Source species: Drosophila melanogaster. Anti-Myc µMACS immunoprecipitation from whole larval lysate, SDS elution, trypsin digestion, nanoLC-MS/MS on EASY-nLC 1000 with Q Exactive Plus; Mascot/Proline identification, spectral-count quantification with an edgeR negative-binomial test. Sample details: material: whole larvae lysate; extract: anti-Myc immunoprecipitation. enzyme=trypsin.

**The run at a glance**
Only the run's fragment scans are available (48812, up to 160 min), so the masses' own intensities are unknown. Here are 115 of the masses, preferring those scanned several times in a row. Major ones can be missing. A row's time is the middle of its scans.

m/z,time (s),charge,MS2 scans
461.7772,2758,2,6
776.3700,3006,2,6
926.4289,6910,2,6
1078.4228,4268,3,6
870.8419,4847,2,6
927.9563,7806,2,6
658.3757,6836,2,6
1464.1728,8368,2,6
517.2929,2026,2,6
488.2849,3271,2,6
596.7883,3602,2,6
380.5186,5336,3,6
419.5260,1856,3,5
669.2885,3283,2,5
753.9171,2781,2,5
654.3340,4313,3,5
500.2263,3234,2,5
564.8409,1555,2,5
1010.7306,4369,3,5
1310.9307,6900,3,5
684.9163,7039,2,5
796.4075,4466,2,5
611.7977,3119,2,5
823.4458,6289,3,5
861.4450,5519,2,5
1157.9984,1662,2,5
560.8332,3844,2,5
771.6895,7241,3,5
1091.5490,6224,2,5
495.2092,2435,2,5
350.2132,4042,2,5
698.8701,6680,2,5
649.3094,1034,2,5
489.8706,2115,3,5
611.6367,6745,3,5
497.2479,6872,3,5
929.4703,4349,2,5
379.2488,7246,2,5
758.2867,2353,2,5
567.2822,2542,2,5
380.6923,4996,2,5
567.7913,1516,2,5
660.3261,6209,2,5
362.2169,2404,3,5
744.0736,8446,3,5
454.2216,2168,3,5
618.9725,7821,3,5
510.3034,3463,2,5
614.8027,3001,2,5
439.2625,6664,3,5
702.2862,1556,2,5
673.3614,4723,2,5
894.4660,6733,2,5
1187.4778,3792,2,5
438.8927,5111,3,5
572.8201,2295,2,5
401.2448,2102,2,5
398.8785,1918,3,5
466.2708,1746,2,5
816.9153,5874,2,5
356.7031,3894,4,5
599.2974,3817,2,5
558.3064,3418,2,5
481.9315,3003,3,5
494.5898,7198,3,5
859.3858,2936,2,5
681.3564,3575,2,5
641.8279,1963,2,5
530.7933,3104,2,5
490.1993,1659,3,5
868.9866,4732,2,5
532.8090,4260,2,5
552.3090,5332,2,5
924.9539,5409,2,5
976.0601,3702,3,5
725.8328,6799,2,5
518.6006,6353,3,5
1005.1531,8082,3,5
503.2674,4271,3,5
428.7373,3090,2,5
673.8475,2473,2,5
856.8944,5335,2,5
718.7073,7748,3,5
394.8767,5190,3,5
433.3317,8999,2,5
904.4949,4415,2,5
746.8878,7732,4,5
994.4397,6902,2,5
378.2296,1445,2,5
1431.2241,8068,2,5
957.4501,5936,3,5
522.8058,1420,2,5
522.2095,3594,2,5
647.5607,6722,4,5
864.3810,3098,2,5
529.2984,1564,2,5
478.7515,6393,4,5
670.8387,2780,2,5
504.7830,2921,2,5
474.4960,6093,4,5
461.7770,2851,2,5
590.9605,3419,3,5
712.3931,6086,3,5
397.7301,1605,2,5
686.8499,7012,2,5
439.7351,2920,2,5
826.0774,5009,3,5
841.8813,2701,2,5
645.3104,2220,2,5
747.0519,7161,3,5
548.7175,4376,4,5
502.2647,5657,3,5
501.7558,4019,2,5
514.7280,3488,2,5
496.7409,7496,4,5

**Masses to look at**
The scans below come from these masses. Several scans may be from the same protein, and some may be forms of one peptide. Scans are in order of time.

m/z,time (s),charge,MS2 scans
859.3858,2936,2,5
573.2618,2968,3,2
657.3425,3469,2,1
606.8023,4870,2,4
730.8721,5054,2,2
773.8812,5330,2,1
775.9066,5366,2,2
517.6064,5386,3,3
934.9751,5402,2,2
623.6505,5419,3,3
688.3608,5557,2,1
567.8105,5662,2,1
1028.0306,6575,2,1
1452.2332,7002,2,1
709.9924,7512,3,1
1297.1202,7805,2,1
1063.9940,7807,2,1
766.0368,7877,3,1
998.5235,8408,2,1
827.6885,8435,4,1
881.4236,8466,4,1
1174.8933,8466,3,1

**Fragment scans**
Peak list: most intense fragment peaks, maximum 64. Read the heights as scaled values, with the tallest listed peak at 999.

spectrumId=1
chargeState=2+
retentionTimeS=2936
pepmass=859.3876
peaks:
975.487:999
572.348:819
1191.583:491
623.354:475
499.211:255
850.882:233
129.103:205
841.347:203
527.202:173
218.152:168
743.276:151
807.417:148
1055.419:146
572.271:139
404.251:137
Peaks accounted for: 218.15 is y2 | 404.25 is y4 | 807.42 is y8 | 975.49 is y10 | 1191.58 is y12 | 527.20 is b5 | 743.28 is b7 | 1055.42 is b11 | 129.10 is y1-H2O | 499.21 is a5 | 850.88 is parent-NH3++
Proposed peptides:
#1 SNMGHSEPASGVC[Carbamidomethyl]SVAK (90%)

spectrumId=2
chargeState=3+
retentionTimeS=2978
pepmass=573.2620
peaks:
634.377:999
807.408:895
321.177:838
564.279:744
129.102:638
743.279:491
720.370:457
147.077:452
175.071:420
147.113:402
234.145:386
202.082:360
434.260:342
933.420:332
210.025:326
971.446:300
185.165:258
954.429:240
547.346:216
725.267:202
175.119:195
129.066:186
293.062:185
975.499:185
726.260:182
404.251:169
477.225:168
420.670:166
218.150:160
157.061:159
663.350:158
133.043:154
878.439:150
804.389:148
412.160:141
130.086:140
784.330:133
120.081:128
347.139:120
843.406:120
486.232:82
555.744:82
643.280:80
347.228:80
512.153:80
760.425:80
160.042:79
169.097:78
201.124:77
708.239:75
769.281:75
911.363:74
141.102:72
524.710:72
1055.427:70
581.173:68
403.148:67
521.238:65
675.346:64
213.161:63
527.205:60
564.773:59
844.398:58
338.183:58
Same neutral mass as scan 1, at another charge. Recurring here: that scan's b5, b7, b11, y2, y4, y8 and y10.
Peaks accounted for: 147.11 is y1 | 218.15 is y2 | 404.25 is y4 | 564.28 is y5 | 663.35 is y6 | 720.37 is y7 | 807.41 is y8 | 878.44 is y9 | 975.50 is y10 | 202.08 is b2 | 527.21 is b5 | 743.28 is b7 | 420.67 is b8++ | 911.36 is b9 | 1055.43 is b11 | 129.10 is y1-H2O | 130.09 is y1-NH3 | 201.12 is y2-NH3 | 725.27 is b7-H2O | 726.26 is b7-NH3 | 412.16 is b8-NH3++ | 347.14 is int(VC[Carbamidomethyl]S) | 133.04 is imm. C(cam)
Proposed peptides:
#1 SNMGHSEPASGVC[Carbamidomethyl]SVAK (99%)

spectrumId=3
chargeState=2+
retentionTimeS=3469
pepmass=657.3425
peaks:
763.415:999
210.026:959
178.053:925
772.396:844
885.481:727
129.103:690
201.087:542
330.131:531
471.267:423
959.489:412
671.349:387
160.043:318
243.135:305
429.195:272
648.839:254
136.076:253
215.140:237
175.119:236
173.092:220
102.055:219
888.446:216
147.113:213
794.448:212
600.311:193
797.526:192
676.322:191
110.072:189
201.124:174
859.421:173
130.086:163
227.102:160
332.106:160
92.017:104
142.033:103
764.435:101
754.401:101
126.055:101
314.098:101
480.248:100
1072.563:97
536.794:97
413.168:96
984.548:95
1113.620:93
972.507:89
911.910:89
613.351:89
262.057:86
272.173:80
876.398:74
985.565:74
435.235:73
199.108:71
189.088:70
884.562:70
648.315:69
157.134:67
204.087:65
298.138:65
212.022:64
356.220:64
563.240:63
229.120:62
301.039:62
Peaks accounted for: 175.12 is y1 | 471.27 is y4 | 600.31 is y5 | 671.35 is y6 | 772.40 is y7 | 885.48 is y8 | 984.55 is y9 | 201.09 is b2 | 330.13 is b3 | 429.20 is b4 | 173.09 is a2 | 298.14 is int(AEP) | 102.06 is imm. E
Proposed peptides:
#1 AEEVITAEPAQR (90%)

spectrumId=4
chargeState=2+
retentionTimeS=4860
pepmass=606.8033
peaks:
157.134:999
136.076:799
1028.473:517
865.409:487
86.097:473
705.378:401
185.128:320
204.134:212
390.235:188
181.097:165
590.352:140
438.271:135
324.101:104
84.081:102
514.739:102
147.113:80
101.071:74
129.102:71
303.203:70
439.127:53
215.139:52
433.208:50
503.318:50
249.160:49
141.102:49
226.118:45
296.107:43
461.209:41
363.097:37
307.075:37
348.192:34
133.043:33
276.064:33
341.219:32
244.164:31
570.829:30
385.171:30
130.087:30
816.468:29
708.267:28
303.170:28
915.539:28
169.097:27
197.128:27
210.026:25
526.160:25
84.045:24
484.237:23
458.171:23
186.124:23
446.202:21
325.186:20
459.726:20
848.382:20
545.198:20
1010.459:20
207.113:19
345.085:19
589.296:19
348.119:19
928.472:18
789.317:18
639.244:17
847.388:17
Peaks accounted for: 147.11 is y1 | 204.13 is y2 | 303.20 is y3 | 390.24 is y4 | 503.32 is y5 | 590.35 is y6 | 705.38 is y7 | 865.41 is y8 | 433.21 is y8++ | 1028.47 is y9 | 514.74 is y9++ | 185.13 is b2 | 348.19 is b3 | 129.10 is y1-H2O | 130.09 is y1-NH3 | 186.12 is y2-H2O | 848.38 is y8-NH3 | 1010.46 is y9-H2O | 157.13 is a2 | 276.06 is int(C[Carbamidomethyl]D) | 296.11 is int(YC[Carbamidomethyl]-CO) | 324.10 is int(YC[Carbamidomethyl]) | 345.09 is int(C[Carbamidomethyl]DS-H2O) | 363.10 is int(C[Carbamidomethyl]DS) | 439.13 is int(YC[Carbamidomethyl]D) | 526.16 is int(YC[Carbamidomethyl]DS) | 84.08 is imm. K-NH3 | 86.10 is imm. L/I | 133.04 is imm. C(cam) | 136.08 is imm. Y
Proposed peptides:
#1 AIYC[Carbamidomethyl]DSLSVGK (99%)

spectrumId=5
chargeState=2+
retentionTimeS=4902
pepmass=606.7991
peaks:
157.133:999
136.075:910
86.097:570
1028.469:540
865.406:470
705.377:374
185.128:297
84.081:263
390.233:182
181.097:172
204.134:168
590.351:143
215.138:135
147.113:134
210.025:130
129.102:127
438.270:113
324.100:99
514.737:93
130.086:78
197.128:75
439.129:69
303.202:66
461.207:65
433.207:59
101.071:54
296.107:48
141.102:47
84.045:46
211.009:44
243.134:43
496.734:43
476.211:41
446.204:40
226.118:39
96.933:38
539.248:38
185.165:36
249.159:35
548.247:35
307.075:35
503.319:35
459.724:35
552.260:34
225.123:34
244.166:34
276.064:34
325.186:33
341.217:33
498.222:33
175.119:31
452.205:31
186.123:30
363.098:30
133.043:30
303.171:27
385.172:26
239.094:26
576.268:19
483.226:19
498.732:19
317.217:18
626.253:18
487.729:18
Same precursor as scan 4. The peaks in common include that scan's y4, y5, y6, y7, y8, y8++, y9 and y9++.
Peaks accounted for: 147.11 is y1 | 204.13 is y2 | 303.20 is y3 | 390.23 is y4 | 503.32 is y5 | 590.35 is y6 | 705.38 is y7 | 865.41 is y8 | 433.21 is y8++ | 1028.47 is y9 | 514.74 is y9++ | 185.13 is b2 | 129.10 is y1-H2O | 130.09 is y1-NH3 | 186.12 is y2-H2O | 157.13 is a2 | 276.06 is int(C[Carbamidomethyl]D) | 296.11 is int(YC[Carbamidomethyl]-CO) | 324.10 is int(YC[Carbamidomethyl]) | 363.10 is int(C[Carbamidomethyl]DS) | 439.13 is int(YC[Carbamidomethyl]D) | 84.08 is imm. K-NH3 | 86.10 is imm. L/I | 133.04 is imm. C(cam) | 136.08 is imm. Y
Proposed peptides:
#1 AIYC[Carbamidomethyl]DSLSVGK (99%)

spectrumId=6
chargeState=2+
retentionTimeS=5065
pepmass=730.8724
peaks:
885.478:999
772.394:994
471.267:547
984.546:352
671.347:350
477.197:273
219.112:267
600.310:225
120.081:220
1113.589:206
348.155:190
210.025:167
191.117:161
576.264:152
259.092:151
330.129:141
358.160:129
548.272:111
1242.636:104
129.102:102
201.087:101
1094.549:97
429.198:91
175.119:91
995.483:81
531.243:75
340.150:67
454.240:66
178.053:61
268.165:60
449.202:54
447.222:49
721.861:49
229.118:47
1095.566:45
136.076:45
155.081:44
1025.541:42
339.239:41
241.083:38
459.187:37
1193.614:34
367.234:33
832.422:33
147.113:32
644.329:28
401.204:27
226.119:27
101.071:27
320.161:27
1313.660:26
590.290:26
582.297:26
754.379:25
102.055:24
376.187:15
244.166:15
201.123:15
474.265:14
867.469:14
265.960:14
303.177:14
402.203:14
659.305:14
Relative to scan 3, this peptide measures about 147.06 Da heavier. The peaks in common include scan 3's y1, y4, y5, y6, y7, y8 and y9. Moved by the same mass: scan 3's b2 to 348.16 (b3 here), b3 to 477.20 (b4 here), b4 to 576.26 (b5 here).
Peaks accounted for: 175.12 is y1 | 303.18 is y2 | 471.27 is y4 | 600.31 is y5 | 671.35 is y6 | 772.39 is y7 | 885.48 is y8 | 984.55 is y9 | 1113.59 is y10 | 1242.64 is y11 | 1313.66 is y12 | 219.11 is b2 | 348.16 is b3 | 477.20 is b4 | 576.26 is b5 | 454.24 is y4-NH3 | 582.30 is y5-H2O | 754.38 is y7-H2O | 867.47 is y8-H2O | 459.19 is b4-H2O | 191.12 is a2 | 320.16 is a3 | 449.20 is a4 | 548.27 is a5 | 721.86 is parent-H2O++ | 201.09 is int(AE) | 201.12 is int(EV-CO) | 229.12 is int(EV) | 241.08 is int(EE-H2O) | 259.09 is int(EE) | 330.13 is int(AEE) | 340.15 is int(EEV-H2O) | 358.16 is int(EEV) | 429.20 is int(AEEV) | 101.07 is imm. Q | 102.06 is imm. E | 120.08 is imm. F
Proposed peptides:
#1 FAEEVITAEPAQR (99%)

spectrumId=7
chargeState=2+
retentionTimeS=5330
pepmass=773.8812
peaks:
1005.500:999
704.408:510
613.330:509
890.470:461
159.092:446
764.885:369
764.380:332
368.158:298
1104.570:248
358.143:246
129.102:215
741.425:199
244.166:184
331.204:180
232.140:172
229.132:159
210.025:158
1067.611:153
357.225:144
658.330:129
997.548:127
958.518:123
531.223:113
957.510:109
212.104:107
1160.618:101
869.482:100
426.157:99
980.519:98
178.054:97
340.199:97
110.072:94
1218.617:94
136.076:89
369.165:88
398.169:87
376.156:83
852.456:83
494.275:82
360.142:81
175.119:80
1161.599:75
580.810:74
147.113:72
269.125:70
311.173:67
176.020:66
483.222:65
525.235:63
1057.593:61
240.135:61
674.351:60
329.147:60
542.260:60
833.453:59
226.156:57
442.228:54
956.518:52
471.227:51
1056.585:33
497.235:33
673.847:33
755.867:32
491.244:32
Peaks accounted for: 175.12 is y1 | 232.14 is y2 | 331.20 is y3 | 494.28 is y4 | 704.41 is y6 | 833.45 is y7 | 890.47 is y8 | 1005.50 is y9 | 1104.57 is y10 | 1218.62 is y11 | 658.33 is y12++ | 329.15 is b4 | 542.26 is b6 | 426.16 is b5-NH3 | 525.24 is b6-NH3 | 764.89 is parent-H2O++ | 269.13 is int(GPN) | 311.17 is int(PNV) | 483.22 is int(PNVDG) | 136.08 is imm. Y
Proposed peptides:
#1 SSGPNVDGEPLYVGR (99%)

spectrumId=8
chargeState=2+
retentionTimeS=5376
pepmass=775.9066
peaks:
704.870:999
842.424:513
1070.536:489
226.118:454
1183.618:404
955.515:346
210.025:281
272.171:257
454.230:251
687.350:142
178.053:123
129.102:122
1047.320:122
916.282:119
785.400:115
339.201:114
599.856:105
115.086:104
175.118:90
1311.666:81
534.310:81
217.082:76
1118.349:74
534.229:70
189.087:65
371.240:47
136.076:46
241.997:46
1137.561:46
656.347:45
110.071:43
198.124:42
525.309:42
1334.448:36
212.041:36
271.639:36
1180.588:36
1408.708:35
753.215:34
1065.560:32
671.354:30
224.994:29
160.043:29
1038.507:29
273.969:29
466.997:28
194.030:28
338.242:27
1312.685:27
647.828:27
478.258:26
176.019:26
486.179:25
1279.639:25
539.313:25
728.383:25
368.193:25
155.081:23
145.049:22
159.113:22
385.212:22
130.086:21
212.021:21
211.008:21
Peaks accounted for: 175.12 is y1 | 272.17 is y2 | 371.24 is y3 | 534.31 is y4 | 671.35 is y5 | 728.38 is y6 | 785.40 is y7 | 842.42 is y8 | 955.52 is y9 | 478.26 is y9++ | 1070.54 is y10 | 1183.62 is y11 | 1311.67 is y12 | 656.35 is y12++ | 704.87 is y13++ | 368.19 is b4 | 1180.59 is b12 | 1279.64 is b13 | 647.83 is y12-NH3++ | 115.09 is a2 | 198.12 is int(PQ-CO) | 226.12 is int(PQ) | 339.20 is int(PQL) | 454.23 is int(PQLD) | 110.07 is imm. H | 136.08 is imm. Y
Proposed peptides:
#1 AAPQLDLGGGHYVPR (99%)

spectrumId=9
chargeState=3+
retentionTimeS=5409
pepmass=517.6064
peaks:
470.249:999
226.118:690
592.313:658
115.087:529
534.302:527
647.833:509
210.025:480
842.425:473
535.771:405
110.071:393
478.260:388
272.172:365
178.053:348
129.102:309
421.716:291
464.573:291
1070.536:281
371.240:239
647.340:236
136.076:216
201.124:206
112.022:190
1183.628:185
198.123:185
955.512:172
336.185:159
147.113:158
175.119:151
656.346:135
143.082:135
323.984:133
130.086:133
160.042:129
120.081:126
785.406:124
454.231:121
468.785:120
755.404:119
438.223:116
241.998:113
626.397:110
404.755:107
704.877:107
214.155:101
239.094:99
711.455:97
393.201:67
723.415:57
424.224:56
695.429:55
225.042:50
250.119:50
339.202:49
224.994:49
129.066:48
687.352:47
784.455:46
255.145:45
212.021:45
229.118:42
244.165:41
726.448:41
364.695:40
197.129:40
Same neutral mass as scan 8, in a different charge state. Shared peaks include that scan's y7, y8, y9, y9++, y10, y11, y12++ and y13++.
Peaks accounted for: 175.12 is y1 | 272.17 is y2 | 371.24 is y3 | 534.30 is y4 | 336.19 is y5++ | 364.70 is y6++ | 785.41 is y7 | 393.20 is y7++ | 842.43 is y8 | 421.72 is y8++ | 955.51 is y9 | 478.26 is y9++ | 1070.54 is y10 | 535.77 is y10++ | 1183.63 is y11 | 592.31 is y11++ | 656.35 is y12++ | 704.88 is y13++ | 470.25 is y13+++ | 143.08 is b2 | 255.15 is y2-NH3 | 647.34 is y12-H2O++ | 647.83 is y12-NH3++ | 115.09 is a2 | 197.13 is int(VP) | 198.12 is int(PQ-CO) | 201.12 is int(LD-CO) | 226.12 is int(PQ) | 229.12 is int(LD) | 339.20 is int(PQL) | 454.23 is int(PQLD) | 110.07 is imm. H | 136.08 is imm. Y
Proposed peptides:
#1 AAPQLDLGGGHYVPR (99%)

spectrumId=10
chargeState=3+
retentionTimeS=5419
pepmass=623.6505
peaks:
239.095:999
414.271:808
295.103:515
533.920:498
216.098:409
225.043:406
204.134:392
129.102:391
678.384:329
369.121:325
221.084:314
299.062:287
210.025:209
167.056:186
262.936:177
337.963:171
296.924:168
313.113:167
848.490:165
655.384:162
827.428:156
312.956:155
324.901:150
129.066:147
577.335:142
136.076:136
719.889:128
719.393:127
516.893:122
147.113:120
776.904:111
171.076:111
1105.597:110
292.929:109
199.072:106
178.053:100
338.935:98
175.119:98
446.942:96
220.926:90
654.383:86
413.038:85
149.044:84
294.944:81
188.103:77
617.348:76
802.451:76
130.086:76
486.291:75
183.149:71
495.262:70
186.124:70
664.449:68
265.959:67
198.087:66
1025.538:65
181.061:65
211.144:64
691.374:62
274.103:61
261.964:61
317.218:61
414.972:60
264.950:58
Peaks accounted for: 147.11 is y1 | 204.13 is y2 | 317.22 is y3 | 414.27 is y4 | 577.34 is y5 | 678.38 is y6 | 848.49 is y8 | 1105.60 is y10 | 617.35 is y11++ | 719.39 is y13++ | 776.90 is y14++ | 827.43 is y15++ | 216.10 is b2 | 129.10 is y1-H2O | 130.09 is y1-NH3 | 186.12 is y2-H2O | 198.09 is b2-H2O | 199.07 is b2-NH3 | 188.10 is a2 | 274.10 is int(TDG) | 136.08 is imm. Y | 719.89 is y13++ isotope
Proposed peptides:
#1 TNTDGFKEQGITYPIGK (99%)

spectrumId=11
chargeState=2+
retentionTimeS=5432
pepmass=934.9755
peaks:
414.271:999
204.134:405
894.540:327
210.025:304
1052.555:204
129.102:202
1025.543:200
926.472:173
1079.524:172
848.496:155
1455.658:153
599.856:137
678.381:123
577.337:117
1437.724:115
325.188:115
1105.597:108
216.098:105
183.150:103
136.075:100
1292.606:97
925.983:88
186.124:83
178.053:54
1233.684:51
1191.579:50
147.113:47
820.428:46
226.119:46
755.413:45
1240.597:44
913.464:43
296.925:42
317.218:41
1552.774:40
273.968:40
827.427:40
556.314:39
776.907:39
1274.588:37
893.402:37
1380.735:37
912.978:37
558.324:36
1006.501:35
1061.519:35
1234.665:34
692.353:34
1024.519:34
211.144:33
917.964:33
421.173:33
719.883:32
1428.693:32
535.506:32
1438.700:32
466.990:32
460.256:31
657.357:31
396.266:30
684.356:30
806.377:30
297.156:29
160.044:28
The same neutral mass as scan 10, at another charge and at about the same time. Shared peaks include that scan's y3, y4, y5, y6, y8, y10, y14++ and y15++.
Peaks accounted for: 147.11 is y1 | 204.13 is y2 | 317.22 is y3 | 414.27 is y4 | 577.34 is y5 | 678.38 is y6 | 848.50 is y8 | 1105.60 is y10 | 1233.68 is y11 | 1380.74 is y12 | 1552.77 is y14 | 776.91 is y14++ | 827.43 is y15++ | 216.10 is b2 | 893.40 is b8 | 1191.58 is b11 | 1292.61 is b12 | 1455.66 is b13 | 129.10 is y1-H2O | 186.12 is y2-H2O | 1274.59 is b12-H2O | 925.98 is parent-H2O++ | 926.47 is parent-NH3++ | 183.15 is int(PI-CO) | 211.14 is int(PI) | 421.17 is int(TDGF) | 136.08 is imm. Y
Proposed peptides:
#1 TNTDGFKEQGITYPIGK (99%)

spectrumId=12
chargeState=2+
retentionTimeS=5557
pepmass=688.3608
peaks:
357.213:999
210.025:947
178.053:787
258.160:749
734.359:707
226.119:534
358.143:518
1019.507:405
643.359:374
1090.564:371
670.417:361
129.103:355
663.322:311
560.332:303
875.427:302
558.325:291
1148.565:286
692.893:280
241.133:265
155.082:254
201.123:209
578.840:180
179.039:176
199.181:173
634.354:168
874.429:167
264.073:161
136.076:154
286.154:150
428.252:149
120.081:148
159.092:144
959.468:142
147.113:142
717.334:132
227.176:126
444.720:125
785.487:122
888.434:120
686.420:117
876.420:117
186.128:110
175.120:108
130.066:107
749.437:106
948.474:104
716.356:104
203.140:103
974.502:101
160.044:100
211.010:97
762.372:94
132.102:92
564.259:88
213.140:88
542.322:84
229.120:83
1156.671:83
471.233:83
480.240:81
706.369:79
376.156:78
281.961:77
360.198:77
Peaks accounted for: 132.10 is y1 | 203.14 is y2 | 357.21 is y4 | 428.25 is y5 | 1090.56 is y12 | 286.15 is b2 | 948.47 is b9 | 1019.51 is b10 | 258.16 is a2 | 226.12 is int(APG) | 159.09 is imm. W
Proposed peptides:
#1 WVPASHGNVAPGAL (55%)
#2 something else (45%)

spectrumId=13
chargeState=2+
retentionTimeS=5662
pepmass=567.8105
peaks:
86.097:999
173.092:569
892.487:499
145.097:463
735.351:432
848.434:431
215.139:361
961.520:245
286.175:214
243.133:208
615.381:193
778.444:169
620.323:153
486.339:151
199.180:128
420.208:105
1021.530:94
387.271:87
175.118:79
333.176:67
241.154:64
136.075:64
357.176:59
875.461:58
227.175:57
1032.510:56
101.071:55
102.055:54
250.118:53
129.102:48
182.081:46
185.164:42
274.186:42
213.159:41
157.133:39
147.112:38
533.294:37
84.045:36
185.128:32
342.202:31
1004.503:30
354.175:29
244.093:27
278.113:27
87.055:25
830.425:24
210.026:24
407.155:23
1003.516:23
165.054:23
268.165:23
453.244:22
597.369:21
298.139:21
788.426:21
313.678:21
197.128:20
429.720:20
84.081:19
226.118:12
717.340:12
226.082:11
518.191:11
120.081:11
Peaks accounted for: 175.12 is y1 | 274.19 is y2 | 387.27 is y3 | 486.34 is y4 | 615.38 is y5 | 778.44 is y6 | 892.49 is y7 | 1021.53 is y8 | 243.13 is b2 | 357.18 is b3 | 597.37 is y5-H2O | 875.46 is y7-NH3 | 1003.52 is y8-H2O | 1004.50 is y8-NH3 | 215.14 is a2 | 185.16 is int(VL-CO) | 213.16 is int(VL) | 226.08 is int(EN-H2O) | 244.09 is int(EN) | 250.12 is int(NY-CO) | 278.11 is int(NY) | 342.20 is int(EVL) | 407.16 is int(ENY) | 84.05 is imm. E-H2O | 86.10 is imm. L/I | 87.06 is imm. N | 102.06 is imm. E | 136.08 is imm. Y
Proposed peptides:
#1 LENYEVLVR (99%)
Looks chimeric with: TALLDSLSGEK, charge 2, m/z 567.31; its peaks: 147.11 is y1 | 173.09 is b2 | 286.18 is b3 | 333.18 is y3 | 420.21 is y4 | 533.29 is y5 | 620.32 is y6 | 735.35 is y7 | 848.43 is y8 | 961.52 is y9

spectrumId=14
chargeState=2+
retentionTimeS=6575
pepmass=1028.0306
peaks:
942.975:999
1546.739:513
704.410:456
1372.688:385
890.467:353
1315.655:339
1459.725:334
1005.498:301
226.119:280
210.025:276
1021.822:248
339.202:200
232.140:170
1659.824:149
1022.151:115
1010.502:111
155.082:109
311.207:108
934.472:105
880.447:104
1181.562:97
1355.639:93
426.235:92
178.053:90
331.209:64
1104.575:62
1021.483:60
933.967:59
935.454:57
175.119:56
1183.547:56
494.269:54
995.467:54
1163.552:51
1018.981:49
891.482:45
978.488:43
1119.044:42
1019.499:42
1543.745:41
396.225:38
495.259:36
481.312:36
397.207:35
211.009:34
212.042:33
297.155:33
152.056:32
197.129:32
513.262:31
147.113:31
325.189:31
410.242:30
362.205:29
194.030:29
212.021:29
Against scan 7, the neutral mass is about 508.30 Da heavier. The peaks in common include that scan's y1, y2, y3, y4, y6, y8, y9 and y10.
Peaks accounted for: 175.12 is y1 | 232.14 is y2 | 331.21 is y3 | 494.27 is y4 | 704.41 is y6 | 890.47 is y8 | 1005.50 is y9 | 1104.58 is y10 | 1315.66 is y12 | 1372.69 is y13 | 1459.73 is y14 | 1546.74 is y15 | 1659.82 is y16 | 942.98 is y19++ | 978.49 is y20++ | 325.19 is b4 | 396.23 is b5 | 1355.64 is y13-NH3 | 933.97 is y19-H2O++ | 934.47 is b11-NH3 | 1543.75 is b17-H2O | 1019.50 is parent-NH3++ | 155.08 is int(PG) | 226.12 is int(APG) | 297.16 is int(APGA) | 339.20 is int(PGAL) | 397.21 is int(GEPL) | 426.24 is int(PGALS)
Proposed peptides:
#1 VAPGALSSGPNVDGEPLYVGR (99%)

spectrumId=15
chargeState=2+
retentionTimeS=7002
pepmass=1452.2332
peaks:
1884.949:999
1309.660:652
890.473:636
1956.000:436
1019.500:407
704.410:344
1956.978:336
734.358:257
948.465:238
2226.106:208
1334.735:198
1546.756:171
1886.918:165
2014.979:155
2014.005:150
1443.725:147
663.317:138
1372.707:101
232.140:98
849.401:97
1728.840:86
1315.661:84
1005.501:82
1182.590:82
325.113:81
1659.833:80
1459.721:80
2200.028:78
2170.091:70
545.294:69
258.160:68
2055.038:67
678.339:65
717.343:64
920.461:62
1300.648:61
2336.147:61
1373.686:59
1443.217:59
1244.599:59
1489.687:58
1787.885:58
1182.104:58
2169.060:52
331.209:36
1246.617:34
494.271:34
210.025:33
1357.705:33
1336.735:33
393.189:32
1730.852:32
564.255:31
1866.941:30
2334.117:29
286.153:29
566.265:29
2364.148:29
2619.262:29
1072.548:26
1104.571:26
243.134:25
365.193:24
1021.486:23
Against scan 14, the neutral mass is about 848.41 Da heavier. Shared peaks include that scan's y8, y9, y10, y12, y13, y14, y15 and y16.
Peaks accounted for: 232.14 is y2 | 331.21 is y3 | 494.27 is y4 | 704.41 is y6 | 890.47 is y8 | 1005.50 is y9 | 1104.57 is y10 | 1315.66 is y12 | 1372.71 is y13 | 1459.72 is y14 | 1546.76 is y15 | 1659.83 is y16 | 1730.85 is y17 | 1787.89 is y18 | 1884.95 is y19 | 1956.00 is y20 | 2055.04 is y21 | 2169.06 is y22 | 2226.11 is y23 | 1182.10 is y24++ | 1309.66 is y27++ | 286.15 is b2 | 678.34 is b6 | 849.40 is b8 | 948.47 is b9 | 1019.50 is b10 | 1244.60 is b13 | 1357.71 is b14 | 2014.01 is b21 | 2200.03 is b23 | 1866.94 is y19-H2O | 1300.65 is y27-H2O++ | 365.19 is b3-H2O | 717.34 is b7-H2O | 258.16 is a2 | 1443.22 is parent-H2O++ | 1443.73 is parent-NH3++ | 393.19 is int(PASH) | 564.26 is int(PASHGN)
Proposed peptides:
#1 WVPASHGNVAPGALSSGPNVDGEPLYVGR (90%)

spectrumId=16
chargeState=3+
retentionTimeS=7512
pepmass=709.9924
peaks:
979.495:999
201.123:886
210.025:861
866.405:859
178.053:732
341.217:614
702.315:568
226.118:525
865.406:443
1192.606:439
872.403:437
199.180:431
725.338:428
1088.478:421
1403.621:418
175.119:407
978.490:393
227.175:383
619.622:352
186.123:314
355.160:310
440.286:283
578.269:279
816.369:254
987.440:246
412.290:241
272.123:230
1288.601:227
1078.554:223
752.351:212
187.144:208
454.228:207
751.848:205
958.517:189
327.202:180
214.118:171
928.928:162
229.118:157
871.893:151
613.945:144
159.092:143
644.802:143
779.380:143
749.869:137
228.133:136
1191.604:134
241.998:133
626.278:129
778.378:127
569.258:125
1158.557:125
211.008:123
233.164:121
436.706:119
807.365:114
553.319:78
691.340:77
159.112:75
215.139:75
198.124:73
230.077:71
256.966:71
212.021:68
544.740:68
Peaks accounted for: 175.12 is y1 | 578.27 is y4 | 872.40 is y6 | 436.71 is y6++ | 987.44 is y7 | 1088.48 is y8 | 544.74 is y8++ | 1288.60 is y10 | 644.80 is y10++ | 702.32 is y11++ | 751.85 is y12++ | 816.37 is y13++ | 928.93 is y15++ | 619.62 is y15+++ | 272.12 is b3 | 626.28 is b6 | 725.34 is b7 | 1403.62 is b13 | 807.37 is y13-H2O++ | 871.89 is y14-NH3++ | 355.16 is int(PQE) | 454.23 is int(PQEV) | 569.26 is int(PQEVN[Deamidated]) | 752.35 is y12++ isotope
Proposed peptides:
#1 VGDPQEVN[Deamidated]SITDFFC[Carbamidomethyl]KDR (99%)

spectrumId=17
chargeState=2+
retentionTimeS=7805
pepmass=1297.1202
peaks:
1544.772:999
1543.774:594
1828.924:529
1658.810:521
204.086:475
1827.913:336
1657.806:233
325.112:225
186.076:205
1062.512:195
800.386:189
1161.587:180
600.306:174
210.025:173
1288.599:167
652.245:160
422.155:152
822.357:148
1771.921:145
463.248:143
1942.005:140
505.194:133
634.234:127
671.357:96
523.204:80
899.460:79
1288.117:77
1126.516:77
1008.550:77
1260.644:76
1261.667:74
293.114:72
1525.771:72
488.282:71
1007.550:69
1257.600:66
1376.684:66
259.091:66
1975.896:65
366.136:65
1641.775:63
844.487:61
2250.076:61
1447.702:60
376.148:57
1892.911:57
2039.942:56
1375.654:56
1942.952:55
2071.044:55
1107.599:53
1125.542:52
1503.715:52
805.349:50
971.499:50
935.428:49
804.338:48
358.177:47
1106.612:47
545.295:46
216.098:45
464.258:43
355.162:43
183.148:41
Peaks accounted for: 463.25 is y5 | 600.31 is y6 | 671.36 is y7 | 800.39 is y8 | 899.46 is y9 | 1062.51 is y10 | 1161.59 is y11 | 1260.64 is y12 | 1543.77 is y15 | 1658.81 is y16 | 1771.92 is y17 | 1828.92 is y18 | 1942.01 is y19 | 971.50 is y19++ | 2071.04 is y20 | 523.20 is b4 | 652.25 is b5 | 822.36 is b7 | 935.43 is b8 | 1525.77 is y15-H2O | 1641.78 is y16-NH3 | 376.15 is b3-H2O | 505.19 is b4-H2O | 634.23 is b5-H2O | 804.34 is b7-H2O | 1975.90 is b18-H2O | 1288.12 is parent-H2O++ | 1288.60 is parent-NH3++ | 216.10 is int(GTG) | 259.09 is int(EE) | 293.11 is int(YE) | 422.16 is int(YEE) | 1544.77 is y15 isotope
Proposed peptides:
#1 ETYEEIGLN[Deamidated]PADVVYVEAHGTGTK (50%)
#2 something else (50%)

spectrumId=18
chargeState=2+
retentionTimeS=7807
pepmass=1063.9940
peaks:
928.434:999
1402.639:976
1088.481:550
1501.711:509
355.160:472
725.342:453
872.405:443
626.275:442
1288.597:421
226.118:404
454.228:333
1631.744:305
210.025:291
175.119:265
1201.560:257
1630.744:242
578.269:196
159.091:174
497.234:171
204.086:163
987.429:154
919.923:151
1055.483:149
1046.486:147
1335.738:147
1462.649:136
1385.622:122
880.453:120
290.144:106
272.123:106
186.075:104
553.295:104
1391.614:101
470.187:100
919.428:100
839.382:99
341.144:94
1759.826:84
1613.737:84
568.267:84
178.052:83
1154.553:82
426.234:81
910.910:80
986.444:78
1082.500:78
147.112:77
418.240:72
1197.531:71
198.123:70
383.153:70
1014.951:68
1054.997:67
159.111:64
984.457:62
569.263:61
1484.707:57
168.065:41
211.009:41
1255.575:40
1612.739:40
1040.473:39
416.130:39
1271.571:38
Relative to scan 16, this peptide measures about 0.98 Da lighter. Recurring here: that scan's b6, b7, y1, y4, y6, y7, y8 and y10. Moved by the same mass, divided by the ion's charge: that scan's b13 to 1402.64, y15++ to 928.43.
Peaks accounted for: 175.12 is y1 | 290.14 is y2 | 418.24 is y3 | 578.27 is y4 | 872.41 is y6 | 987.43 is y7 | 1088.48 is y8 | 1201.56 is y9 | 1288.60 is y10 | 1501.71 is y12 | 1630.74 is y13 | 928.43 is y15++ | 272.12 is b3 | 497.23 is b5 | 626.28 is b6 | 725.34 is b7 | 839.38 is b8 | 1255.58 is b12 | 1402.64 is b13 | 919.43 is b16++ | 1271.57 is y10-NH3 | 1612.74 is y13-H2O | 1613.74 is y13-NH3 | 919.92 is y15-NH3++ | 1385.62 is b13-NH3 | 910.91 is b16-NH3++ | 1055.48 is parent-NH3++ | 198.12 is int(PQ-CO) | 226.12 is int(PQ) | 341.14 is int(DPQ) | 355.16 is int(PQE) | 454.23 is int(PQEV) | 470.19 is int(DPQE) | 568.27 is int(PQEVN) | 1631.74 is y13 isotope
Proposed peptides:
#1 VGDPQEVNSITDFFC[Carbamidomethyl]KDR (99%)

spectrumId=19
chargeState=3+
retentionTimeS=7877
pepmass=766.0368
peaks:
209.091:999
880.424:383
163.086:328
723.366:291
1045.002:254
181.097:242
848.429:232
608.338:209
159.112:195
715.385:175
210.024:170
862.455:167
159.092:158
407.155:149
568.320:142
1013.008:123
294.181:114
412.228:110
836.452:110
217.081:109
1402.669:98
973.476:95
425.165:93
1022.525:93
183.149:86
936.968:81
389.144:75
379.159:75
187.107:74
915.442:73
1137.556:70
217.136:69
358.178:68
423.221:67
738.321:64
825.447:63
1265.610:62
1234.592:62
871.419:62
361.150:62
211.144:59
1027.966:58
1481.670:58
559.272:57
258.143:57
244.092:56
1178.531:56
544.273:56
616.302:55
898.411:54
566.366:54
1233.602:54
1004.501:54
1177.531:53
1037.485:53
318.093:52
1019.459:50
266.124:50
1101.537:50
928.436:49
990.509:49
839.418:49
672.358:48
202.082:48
Peaks accounted for: 412.23 is y3 | 568.32 is y5 | 715.39 is y6 | 862.46 is y7 | 990.51 is y8 | 1233.60 is y10 | 559.27 is b5 | 672.36 is b6 | 915.44 is b8 | 1177.53 is b10 | 258.14 is y2-NH3 | 423.22 is y7-NH3++ | 973.48 is y8-NH3 | 1101.54 is y9-NH3 | 898.41 is b8-NH3 | 1178.53 is b10 isotope
Proposed peptides:
#1 LKDSDLENFDQQFFGVHQK isolated at M+1 (50%)
#2 LKDSDLENFDQ[Deamidated]QFFGVHQK (15%)
#3 LKDSDLEN[Deamidated]FDQQFFGVHQK (15%)
#4 something else (20%)

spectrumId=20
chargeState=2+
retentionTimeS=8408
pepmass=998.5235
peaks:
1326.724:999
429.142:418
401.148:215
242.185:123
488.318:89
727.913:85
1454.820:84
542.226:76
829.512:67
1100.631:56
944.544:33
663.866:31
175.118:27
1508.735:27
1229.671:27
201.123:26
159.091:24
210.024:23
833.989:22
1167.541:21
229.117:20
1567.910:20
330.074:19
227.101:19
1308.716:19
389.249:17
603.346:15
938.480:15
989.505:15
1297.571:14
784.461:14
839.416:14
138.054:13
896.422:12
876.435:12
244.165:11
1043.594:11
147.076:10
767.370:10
Peaks accounted for: 175.12 is y1 | 389.25 is y3 | 488.32 is y4 | 603.35 is y5 | 829.51 is y7 | 944.54 is y8 | 1100.63 is y10 | 1229.67 is y11 | 1326.72 is y12 | 663.87 is y12++ | 1454.82 is y13 | 727.91 is y13++ | 1567.91 is y14 | 784.46 is y14++ | 833.99 is y15++ | 330.07 is b3 | 429.14 is b4 | 542.23 is b5 | 767.37 is b7 | 896.42 is b8 | 1167.54 is b11 | 1508.74 is b14 | 1308.72 is y12-H2O | 401.15 is a4 | 201.12 is int(DL-CO) | 227.10 is int(PE) | 229.12 is int(DL) | 242.19 is int(LK)
Proposed peptides:
#1 C[Pyro-carbamidomethyl]ADVLKPEGVDLIDVLTR (70%)
#2 something else (30%)

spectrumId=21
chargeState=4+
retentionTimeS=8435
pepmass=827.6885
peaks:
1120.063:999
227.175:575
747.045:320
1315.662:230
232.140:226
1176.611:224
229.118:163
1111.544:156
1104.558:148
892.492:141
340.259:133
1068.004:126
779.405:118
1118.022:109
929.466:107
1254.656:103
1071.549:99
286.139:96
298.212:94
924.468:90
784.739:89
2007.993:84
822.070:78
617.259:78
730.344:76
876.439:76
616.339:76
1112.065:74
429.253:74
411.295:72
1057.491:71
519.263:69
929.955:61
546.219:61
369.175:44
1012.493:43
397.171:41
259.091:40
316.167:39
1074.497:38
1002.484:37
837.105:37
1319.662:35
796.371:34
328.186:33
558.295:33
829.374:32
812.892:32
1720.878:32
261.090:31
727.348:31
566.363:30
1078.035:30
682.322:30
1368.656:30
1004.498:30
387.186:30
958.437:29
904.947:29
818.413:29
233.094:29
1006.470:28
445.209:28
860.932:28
Peaks accounted for: 232.14 is y2 | 616.34 is y6 | 779.41 is y7 | 892.49 is y8 | 1104.56 is y10 | 1315.66 is y12 | 1720.88 is y15 | 860.93 is y15++ | 929.47 is y16++ | 1071.55 is y19++ | 1120.06 is y20++ | 747.05 is y20+++ | 1176.61 is y21++ | 784.74 is y21+++ | 1254.66 is y23++ | 227.18 is b2 | 340.26 is b3 | 411.30 is b4 | 1111.54 is y20-NH3++ | 924.47 is b17-NH3++ | 229.12 is int(DL) | 233.09 is int(ME-CO) | 259.09 is int(EE) | 261.09 is int(ME) | 286.14 is int(EGV) | 298.21 is int(LIA) | 316.17 is int(IAM) | 328.19 is int(LVD) | 429.25 is int(LIAM) | 445.21 is int(IAME) | 519.26 is int(PGNLH)
Proposed peptides:
#1 ILIAMEEGVIPGNLHYNKPNPDLYGLVDGR (90%)

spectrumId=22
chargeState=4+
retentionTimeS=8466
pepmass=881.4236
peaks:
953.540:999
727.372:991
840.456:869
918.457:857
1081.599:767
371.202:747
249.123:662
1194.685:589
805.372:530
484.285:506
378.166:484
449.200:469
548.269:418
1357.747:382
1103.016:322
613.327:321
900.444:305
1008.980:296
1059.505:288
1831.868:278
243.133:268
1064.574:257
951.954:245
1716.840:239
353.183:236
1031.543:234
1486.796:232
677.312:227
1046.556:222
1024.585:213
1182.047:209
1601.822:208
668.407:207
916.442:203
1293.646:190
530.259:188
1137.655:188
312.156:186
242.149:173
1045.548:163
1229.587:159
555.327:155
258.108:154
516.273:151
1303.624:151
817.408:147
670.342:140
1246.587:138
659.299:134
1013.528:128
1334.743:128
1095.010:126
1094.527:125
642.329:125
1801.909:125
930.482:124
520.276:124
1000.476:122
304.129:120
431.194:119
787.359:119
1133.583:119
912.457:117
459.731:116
Peaks accounted for: 371.20 is y3 | 484.29 is y4 | 613.33 is y5 | 727.37 is y6 | 243.13 is y6+++ | 840.46 is y7 | 953.54 is y8 | 1081.60 is y9 | 1194.69 is y10 | 1357.75 is y11 | 1486.80 is y12 | 1601.82 is y13 | 1716.84 is y14 | 1831.87 is y15 | 916.44 is y15++ | 951.95 is y16++ | 1008.98 is y17++ | 1059.51 is y18++ | 1103.02 is y19++ | 1182.05 is y21++ | 1246.59 is y22++ | 249.12 is b2 | 378.17 is b3 | 449.20 is b4 | 548.27 is b5 | 677.31 is b6 | 805.37 is b7 | 918.46 is b8 | 1031.54 is b9 | 1064.57 is y9-NH3 | 1000.48 is y17-NH3++ | 431.19 is b4-H2O | 530.26 is b5-H2O | 659.30 is b6-H2O | 787.36 is b7-H2O | 900.44 is b8-H2O | 1013.53 is b9-H2O | 1229.59 is b11-H2O | 520.28 is a5 | 242.15 is int(QL) | 258.11 is int(EQ)
Proposed peptides:
#1 TFEAVEQLLESASTNADDDEYLQLINEIHSK (99%)

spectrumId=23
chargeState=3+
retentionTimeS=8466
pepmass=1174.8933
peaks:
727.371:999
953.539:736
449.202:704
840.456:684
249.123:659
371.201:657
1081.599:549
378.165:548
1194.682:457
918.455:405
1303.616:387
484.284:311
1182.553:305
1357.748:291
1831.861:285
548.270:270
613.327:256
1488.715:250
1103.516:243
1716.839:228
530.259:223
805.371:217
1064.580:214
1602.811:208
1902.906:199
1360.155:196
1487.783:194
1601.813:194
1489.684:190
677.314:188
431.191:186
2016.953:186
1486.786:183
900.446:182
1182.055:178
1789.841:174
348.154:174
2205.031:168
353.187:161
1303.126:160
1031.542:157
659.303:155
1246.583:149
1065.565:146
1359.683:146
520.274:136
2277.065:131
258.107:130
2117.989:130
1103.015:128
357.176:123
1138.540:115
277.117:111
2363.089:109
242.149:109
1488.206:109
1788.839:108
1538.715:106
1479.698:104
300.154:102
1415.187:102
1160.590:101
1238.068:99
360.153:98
The same neutral mass as scan 22, in a different charge state and at about the same time. The peaks in common include scan 22's y11, y12, y13, y14, y15, y19++, y21++ and y22++.
Peaks accounted for: 371.20 is y3 | 484.28 is y4 | 613.33 is y5 | 727.37 is y6 | 840.46 is y7 | 953.54 is y8 | 1081.60 is y9 | 1194.68 is y10 | 1357.75 is y11 | 1486.79 is y12 | 1601.81 is y13 | 1716.84 is y14 | 1831.86 is y15 | 1902.91 is y16 | 2016.95 is y17 | 2117.99 is y18 | 2205.03 is y19 | 1103.02 is y19++ | 1138.54 is y20++ | 2363.09 is y21 | 1182.06 is y21++ | 1246.58 is y22++ | 1303.13 is y23++ | 1488.21 is y26++ | 249.12 is b2 | 378.17 is b3 | 449.20 is b4 | 548.27 is b5 | 677.31 is b6 | 805.37 is b7 | 918.46 is b8 | 1031.54 is b9 | 1160.59 is b10 | 1064.58 is y9-NH3 | 1238.07 is y22-NH3++ | 1415.19 is y25-NH3++ | 1479.70 is y26-NH3++ | 360.15 is b3-H2O | 431.19 is b4-H2O | 530.26 is b5-H2O | 659.30 is b6-H2O | 900.45 is b8-H2O | 1488.72 is b14-H2O | 1788.84 is b17-H2O | 520.27 is a5 | 242.15 is int(QL) | 258.11 is int(EQ) | 277.12 is int(FE) | 300.15 is int(EAV) | 348.15 is int(FEA) | 357.18 is int(VEQ) | 1103.52 is y19++ isotope | 1182.55 is y21++ isotope | 1487.78 is y12 isotope | 1602.81 is y13 isotope | 1789.84 is b17-H2O isotope
Proposed peptides:
#1 TFEAVEQLLESASTNADDDEYLQLINEIHSK (99%)

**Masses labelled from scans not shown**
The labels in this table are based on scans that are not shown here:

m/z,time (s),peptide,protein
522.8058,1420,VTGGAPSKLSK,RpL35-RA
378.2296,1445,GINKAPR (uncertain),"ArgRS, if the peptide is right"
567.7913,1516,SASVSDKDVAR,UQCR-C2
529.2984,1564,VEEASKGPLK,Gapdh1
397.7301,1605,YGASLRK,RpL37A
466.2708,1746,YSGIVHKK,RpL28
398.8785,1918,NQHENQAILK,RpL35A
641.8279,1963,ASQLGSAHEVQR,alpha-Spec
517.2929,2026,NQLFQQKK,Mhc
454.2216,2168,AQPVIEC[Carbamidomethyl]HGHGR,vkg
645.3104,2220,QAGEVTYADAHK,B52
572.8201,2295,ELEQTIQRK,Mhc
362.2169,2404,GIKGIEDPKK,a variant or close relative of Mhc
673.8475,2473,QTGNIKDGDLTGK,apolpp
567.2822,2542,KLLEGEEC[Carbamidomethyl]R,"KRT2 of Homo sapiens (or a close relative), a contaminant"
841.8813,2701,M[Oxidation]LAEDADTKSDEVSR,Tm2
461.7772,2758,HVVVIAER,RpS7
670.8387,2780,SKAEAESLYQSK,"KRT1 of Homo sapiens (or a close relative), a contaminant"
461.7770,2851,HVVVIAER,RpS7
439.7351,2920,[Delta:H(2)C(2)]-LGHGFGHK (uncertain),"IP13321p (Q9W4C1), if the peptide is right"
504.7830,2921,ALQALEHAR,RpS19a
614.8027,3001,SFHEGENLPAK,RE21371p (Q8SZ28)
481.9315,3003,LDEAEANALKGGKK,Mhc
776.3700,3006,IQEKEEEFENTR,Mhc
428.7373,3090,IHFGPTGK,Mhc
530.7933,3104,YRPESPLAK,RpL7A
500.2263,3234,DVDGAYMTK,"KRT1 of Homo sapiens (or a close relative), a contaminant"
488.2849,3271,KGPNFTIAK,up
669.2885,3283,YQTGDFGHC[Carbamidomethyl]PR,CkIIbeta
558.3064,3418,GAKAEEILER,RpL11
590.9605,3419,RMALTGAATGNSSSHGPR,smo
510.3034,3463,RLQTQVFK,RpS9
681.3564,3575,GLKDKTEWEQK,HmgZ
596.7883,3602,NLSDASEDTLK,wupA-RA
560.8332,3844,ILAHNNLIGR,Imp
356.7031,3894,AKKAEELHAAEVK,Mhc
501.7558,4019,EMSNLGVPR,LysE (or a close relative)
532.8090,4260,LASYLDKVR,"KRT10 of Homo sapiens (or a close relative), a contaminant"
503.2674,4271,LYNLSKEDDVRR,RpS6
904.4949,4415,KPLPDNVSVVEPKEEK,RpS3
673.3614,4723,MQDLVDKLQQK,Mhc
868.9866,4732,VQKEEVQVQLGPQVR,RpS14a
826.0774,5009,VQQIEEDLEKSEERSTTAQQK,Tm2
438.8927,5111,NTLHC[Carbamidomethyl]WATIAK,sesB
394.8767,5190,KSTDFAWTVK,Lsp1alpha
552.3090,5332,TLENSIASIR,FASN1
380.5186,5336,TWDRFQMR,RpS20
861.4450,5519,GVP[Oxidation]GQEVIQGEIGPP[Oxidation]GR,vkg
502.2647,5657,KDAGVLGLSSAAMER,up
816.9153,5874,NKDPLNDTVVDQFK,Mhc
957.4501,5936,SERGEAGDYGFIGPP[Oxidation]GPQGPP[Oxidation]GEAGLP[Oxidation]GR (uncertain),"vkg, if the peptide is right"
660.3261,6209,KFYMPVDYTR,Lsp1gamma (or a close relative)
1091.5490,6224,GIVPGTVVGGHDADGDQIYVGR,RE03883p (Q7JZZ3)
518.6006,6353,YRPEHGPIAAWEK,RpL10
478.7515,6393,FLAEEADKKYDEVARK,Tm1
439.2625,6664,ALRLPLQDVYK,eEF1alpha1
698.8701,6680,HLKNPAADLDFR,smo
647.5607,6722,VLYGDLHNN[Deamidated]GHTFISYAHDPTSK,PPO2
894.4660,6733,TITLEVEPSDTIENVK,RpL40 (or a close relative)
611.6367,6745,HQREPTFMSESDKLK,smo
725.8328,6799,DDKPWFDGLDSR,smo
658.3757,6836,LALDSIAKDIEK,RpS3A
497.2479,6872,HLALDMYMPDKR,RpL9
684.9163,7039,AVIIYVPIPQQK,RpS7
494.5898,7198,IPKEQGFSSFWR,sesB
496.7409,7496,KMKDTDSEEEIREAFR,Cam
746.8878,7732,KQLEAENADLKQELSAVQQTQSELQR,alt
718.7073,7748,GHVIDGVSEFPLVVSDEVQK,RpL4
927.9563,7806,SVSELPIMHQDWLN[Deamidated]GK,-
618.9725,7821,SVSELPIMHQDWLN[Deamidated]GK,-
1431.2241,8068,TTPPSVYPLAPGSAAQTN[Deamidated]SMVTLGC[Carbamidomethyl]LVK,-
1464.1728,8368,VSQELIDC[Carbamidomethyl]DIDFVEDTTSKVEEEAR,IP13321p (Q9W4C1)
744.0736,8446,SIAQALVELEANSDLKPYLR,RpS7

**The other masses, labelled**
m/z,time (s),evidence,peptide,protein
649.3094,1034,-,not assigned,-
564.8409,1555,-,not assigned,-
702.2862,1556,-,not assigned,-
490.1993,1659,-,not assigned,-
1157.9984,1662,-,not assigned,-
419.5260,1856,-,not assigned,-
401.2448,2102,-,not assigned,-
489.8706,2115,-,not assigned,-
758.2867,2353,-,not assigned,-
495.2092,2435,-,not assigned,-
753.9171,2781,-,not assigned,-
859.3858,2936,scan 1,SNMGHSEPASGVC[Carbamidomethyl]SVAK,FASN1
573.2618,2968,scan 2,SNMGHSEPASGVC[Carbamidomethyl]SVAK,FASN1
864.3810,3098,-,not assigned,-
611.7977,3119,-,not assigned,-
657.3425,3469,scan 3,AEEVITAEPAQR,FASN1
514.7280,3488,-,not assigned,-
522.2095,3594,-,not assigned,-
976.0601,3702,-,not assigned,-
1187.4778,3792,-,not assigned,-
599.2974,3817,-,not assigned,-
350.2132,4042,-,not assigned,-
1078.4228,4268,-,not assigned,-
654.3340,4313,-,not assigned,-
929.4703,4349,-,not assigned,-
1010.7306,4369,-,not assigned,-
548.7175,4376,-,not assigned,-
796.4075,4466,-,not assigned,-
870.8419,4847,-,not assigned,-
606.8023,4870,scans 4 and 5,AIYC[Carbamidomethyl]DSLSVGK,LP03183p (D9PTS0)
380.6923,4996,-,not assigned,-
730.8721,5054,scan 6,FAEEVITAEPAQR,FASN1
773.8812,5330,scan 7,SSGPNVDGEPLYVGR,LP03183p (D9PTS0)
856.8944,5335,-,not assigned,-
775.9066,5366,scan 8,AAPQLDLGGGHYVPR,FASN1
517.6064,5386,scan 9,AAPQLDLGGGHYVPR,FASN1
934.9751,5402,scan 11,TNTDGFKEQGITYPIGK,FASN1
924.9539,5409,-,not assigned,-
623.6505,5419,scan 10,TNTDGFKEQGITYPIGK,FASN1
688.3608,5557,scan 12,WVPASHGNVAPGAL (uncertain),"LP03183p (D9PTS0), if the peptide is right"
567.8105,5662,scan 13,LENYEVLVR,LP03183p (D9PTS0)
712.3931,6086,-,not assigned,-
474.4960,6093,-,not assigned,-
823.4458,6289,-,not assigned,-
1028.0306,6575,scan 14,VAPGALSSGPNVDGEPLYVGR,LP03183p (D9PTS0)
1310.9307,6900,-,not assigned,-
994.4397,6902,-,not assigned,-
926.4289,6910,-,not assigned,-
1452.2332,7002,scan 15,WVPASHGNVAPGALSSGPNVDGEPLYVGR,LP03183p (D9PTS0)
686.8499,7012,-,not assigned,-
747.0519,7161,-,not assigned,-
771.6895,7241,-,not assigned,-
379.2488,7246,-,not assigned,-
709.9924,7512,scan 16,VGDPQEVN[Deamidated]SITDFFC[Carbamidomethyl]KDR,FASN1
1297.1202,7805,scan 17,ETYEEIGLN[Deamidated]PADVVYVEAHGTGTK (uncertain),"FASN1, if the peptide is right"
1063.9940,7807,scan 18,VGDPQEVNSITDFFC[Carbamidomethyl]KDR,FASN1
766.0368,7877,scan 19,LKDSDLENFDQQFFGVHQK isolated at M+1 (modification uncertain),FASN1
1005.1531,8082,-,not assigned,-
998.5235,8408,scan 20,C[Pyro-carbamidomethyl]ADVLKPEGVDLIDVLTR (uncertain),"FASN1, if the peptide is right"
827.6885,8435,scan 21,ILIAMEEGVIPGNLHYNKPNPDLYGLVDGR,FASN1
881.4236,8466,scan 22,TFEAVEQLLESASTNADDDEYLQLINEIHSK,FASN1
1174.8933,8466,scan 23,TFEAVEQLLESASTNADDDEYLQLINEIHSK,FASN1
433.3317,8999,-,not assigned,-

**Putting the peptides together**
- Scans 1, 2, 3, 6, 8, 9, 10, 11, 16, 18, 19, 21, 22 and 23: 9 peptides of Fatty acid synthase (FASN1, B7Z001). These scans cover residues 107-134, 192-210, 391-407, 439-456, 467-513 and 569-599 of its 2540 residues. Scans 17 and 20 may belong here too.
- Scans 4, 5, 7, 13, 14 and 15: 5 peptides of LP03183p (CG32633-RA, D9PTS0). These scans cover residues 223-262 and 281-289 of its 290 residues. Scan 12 may belong here too.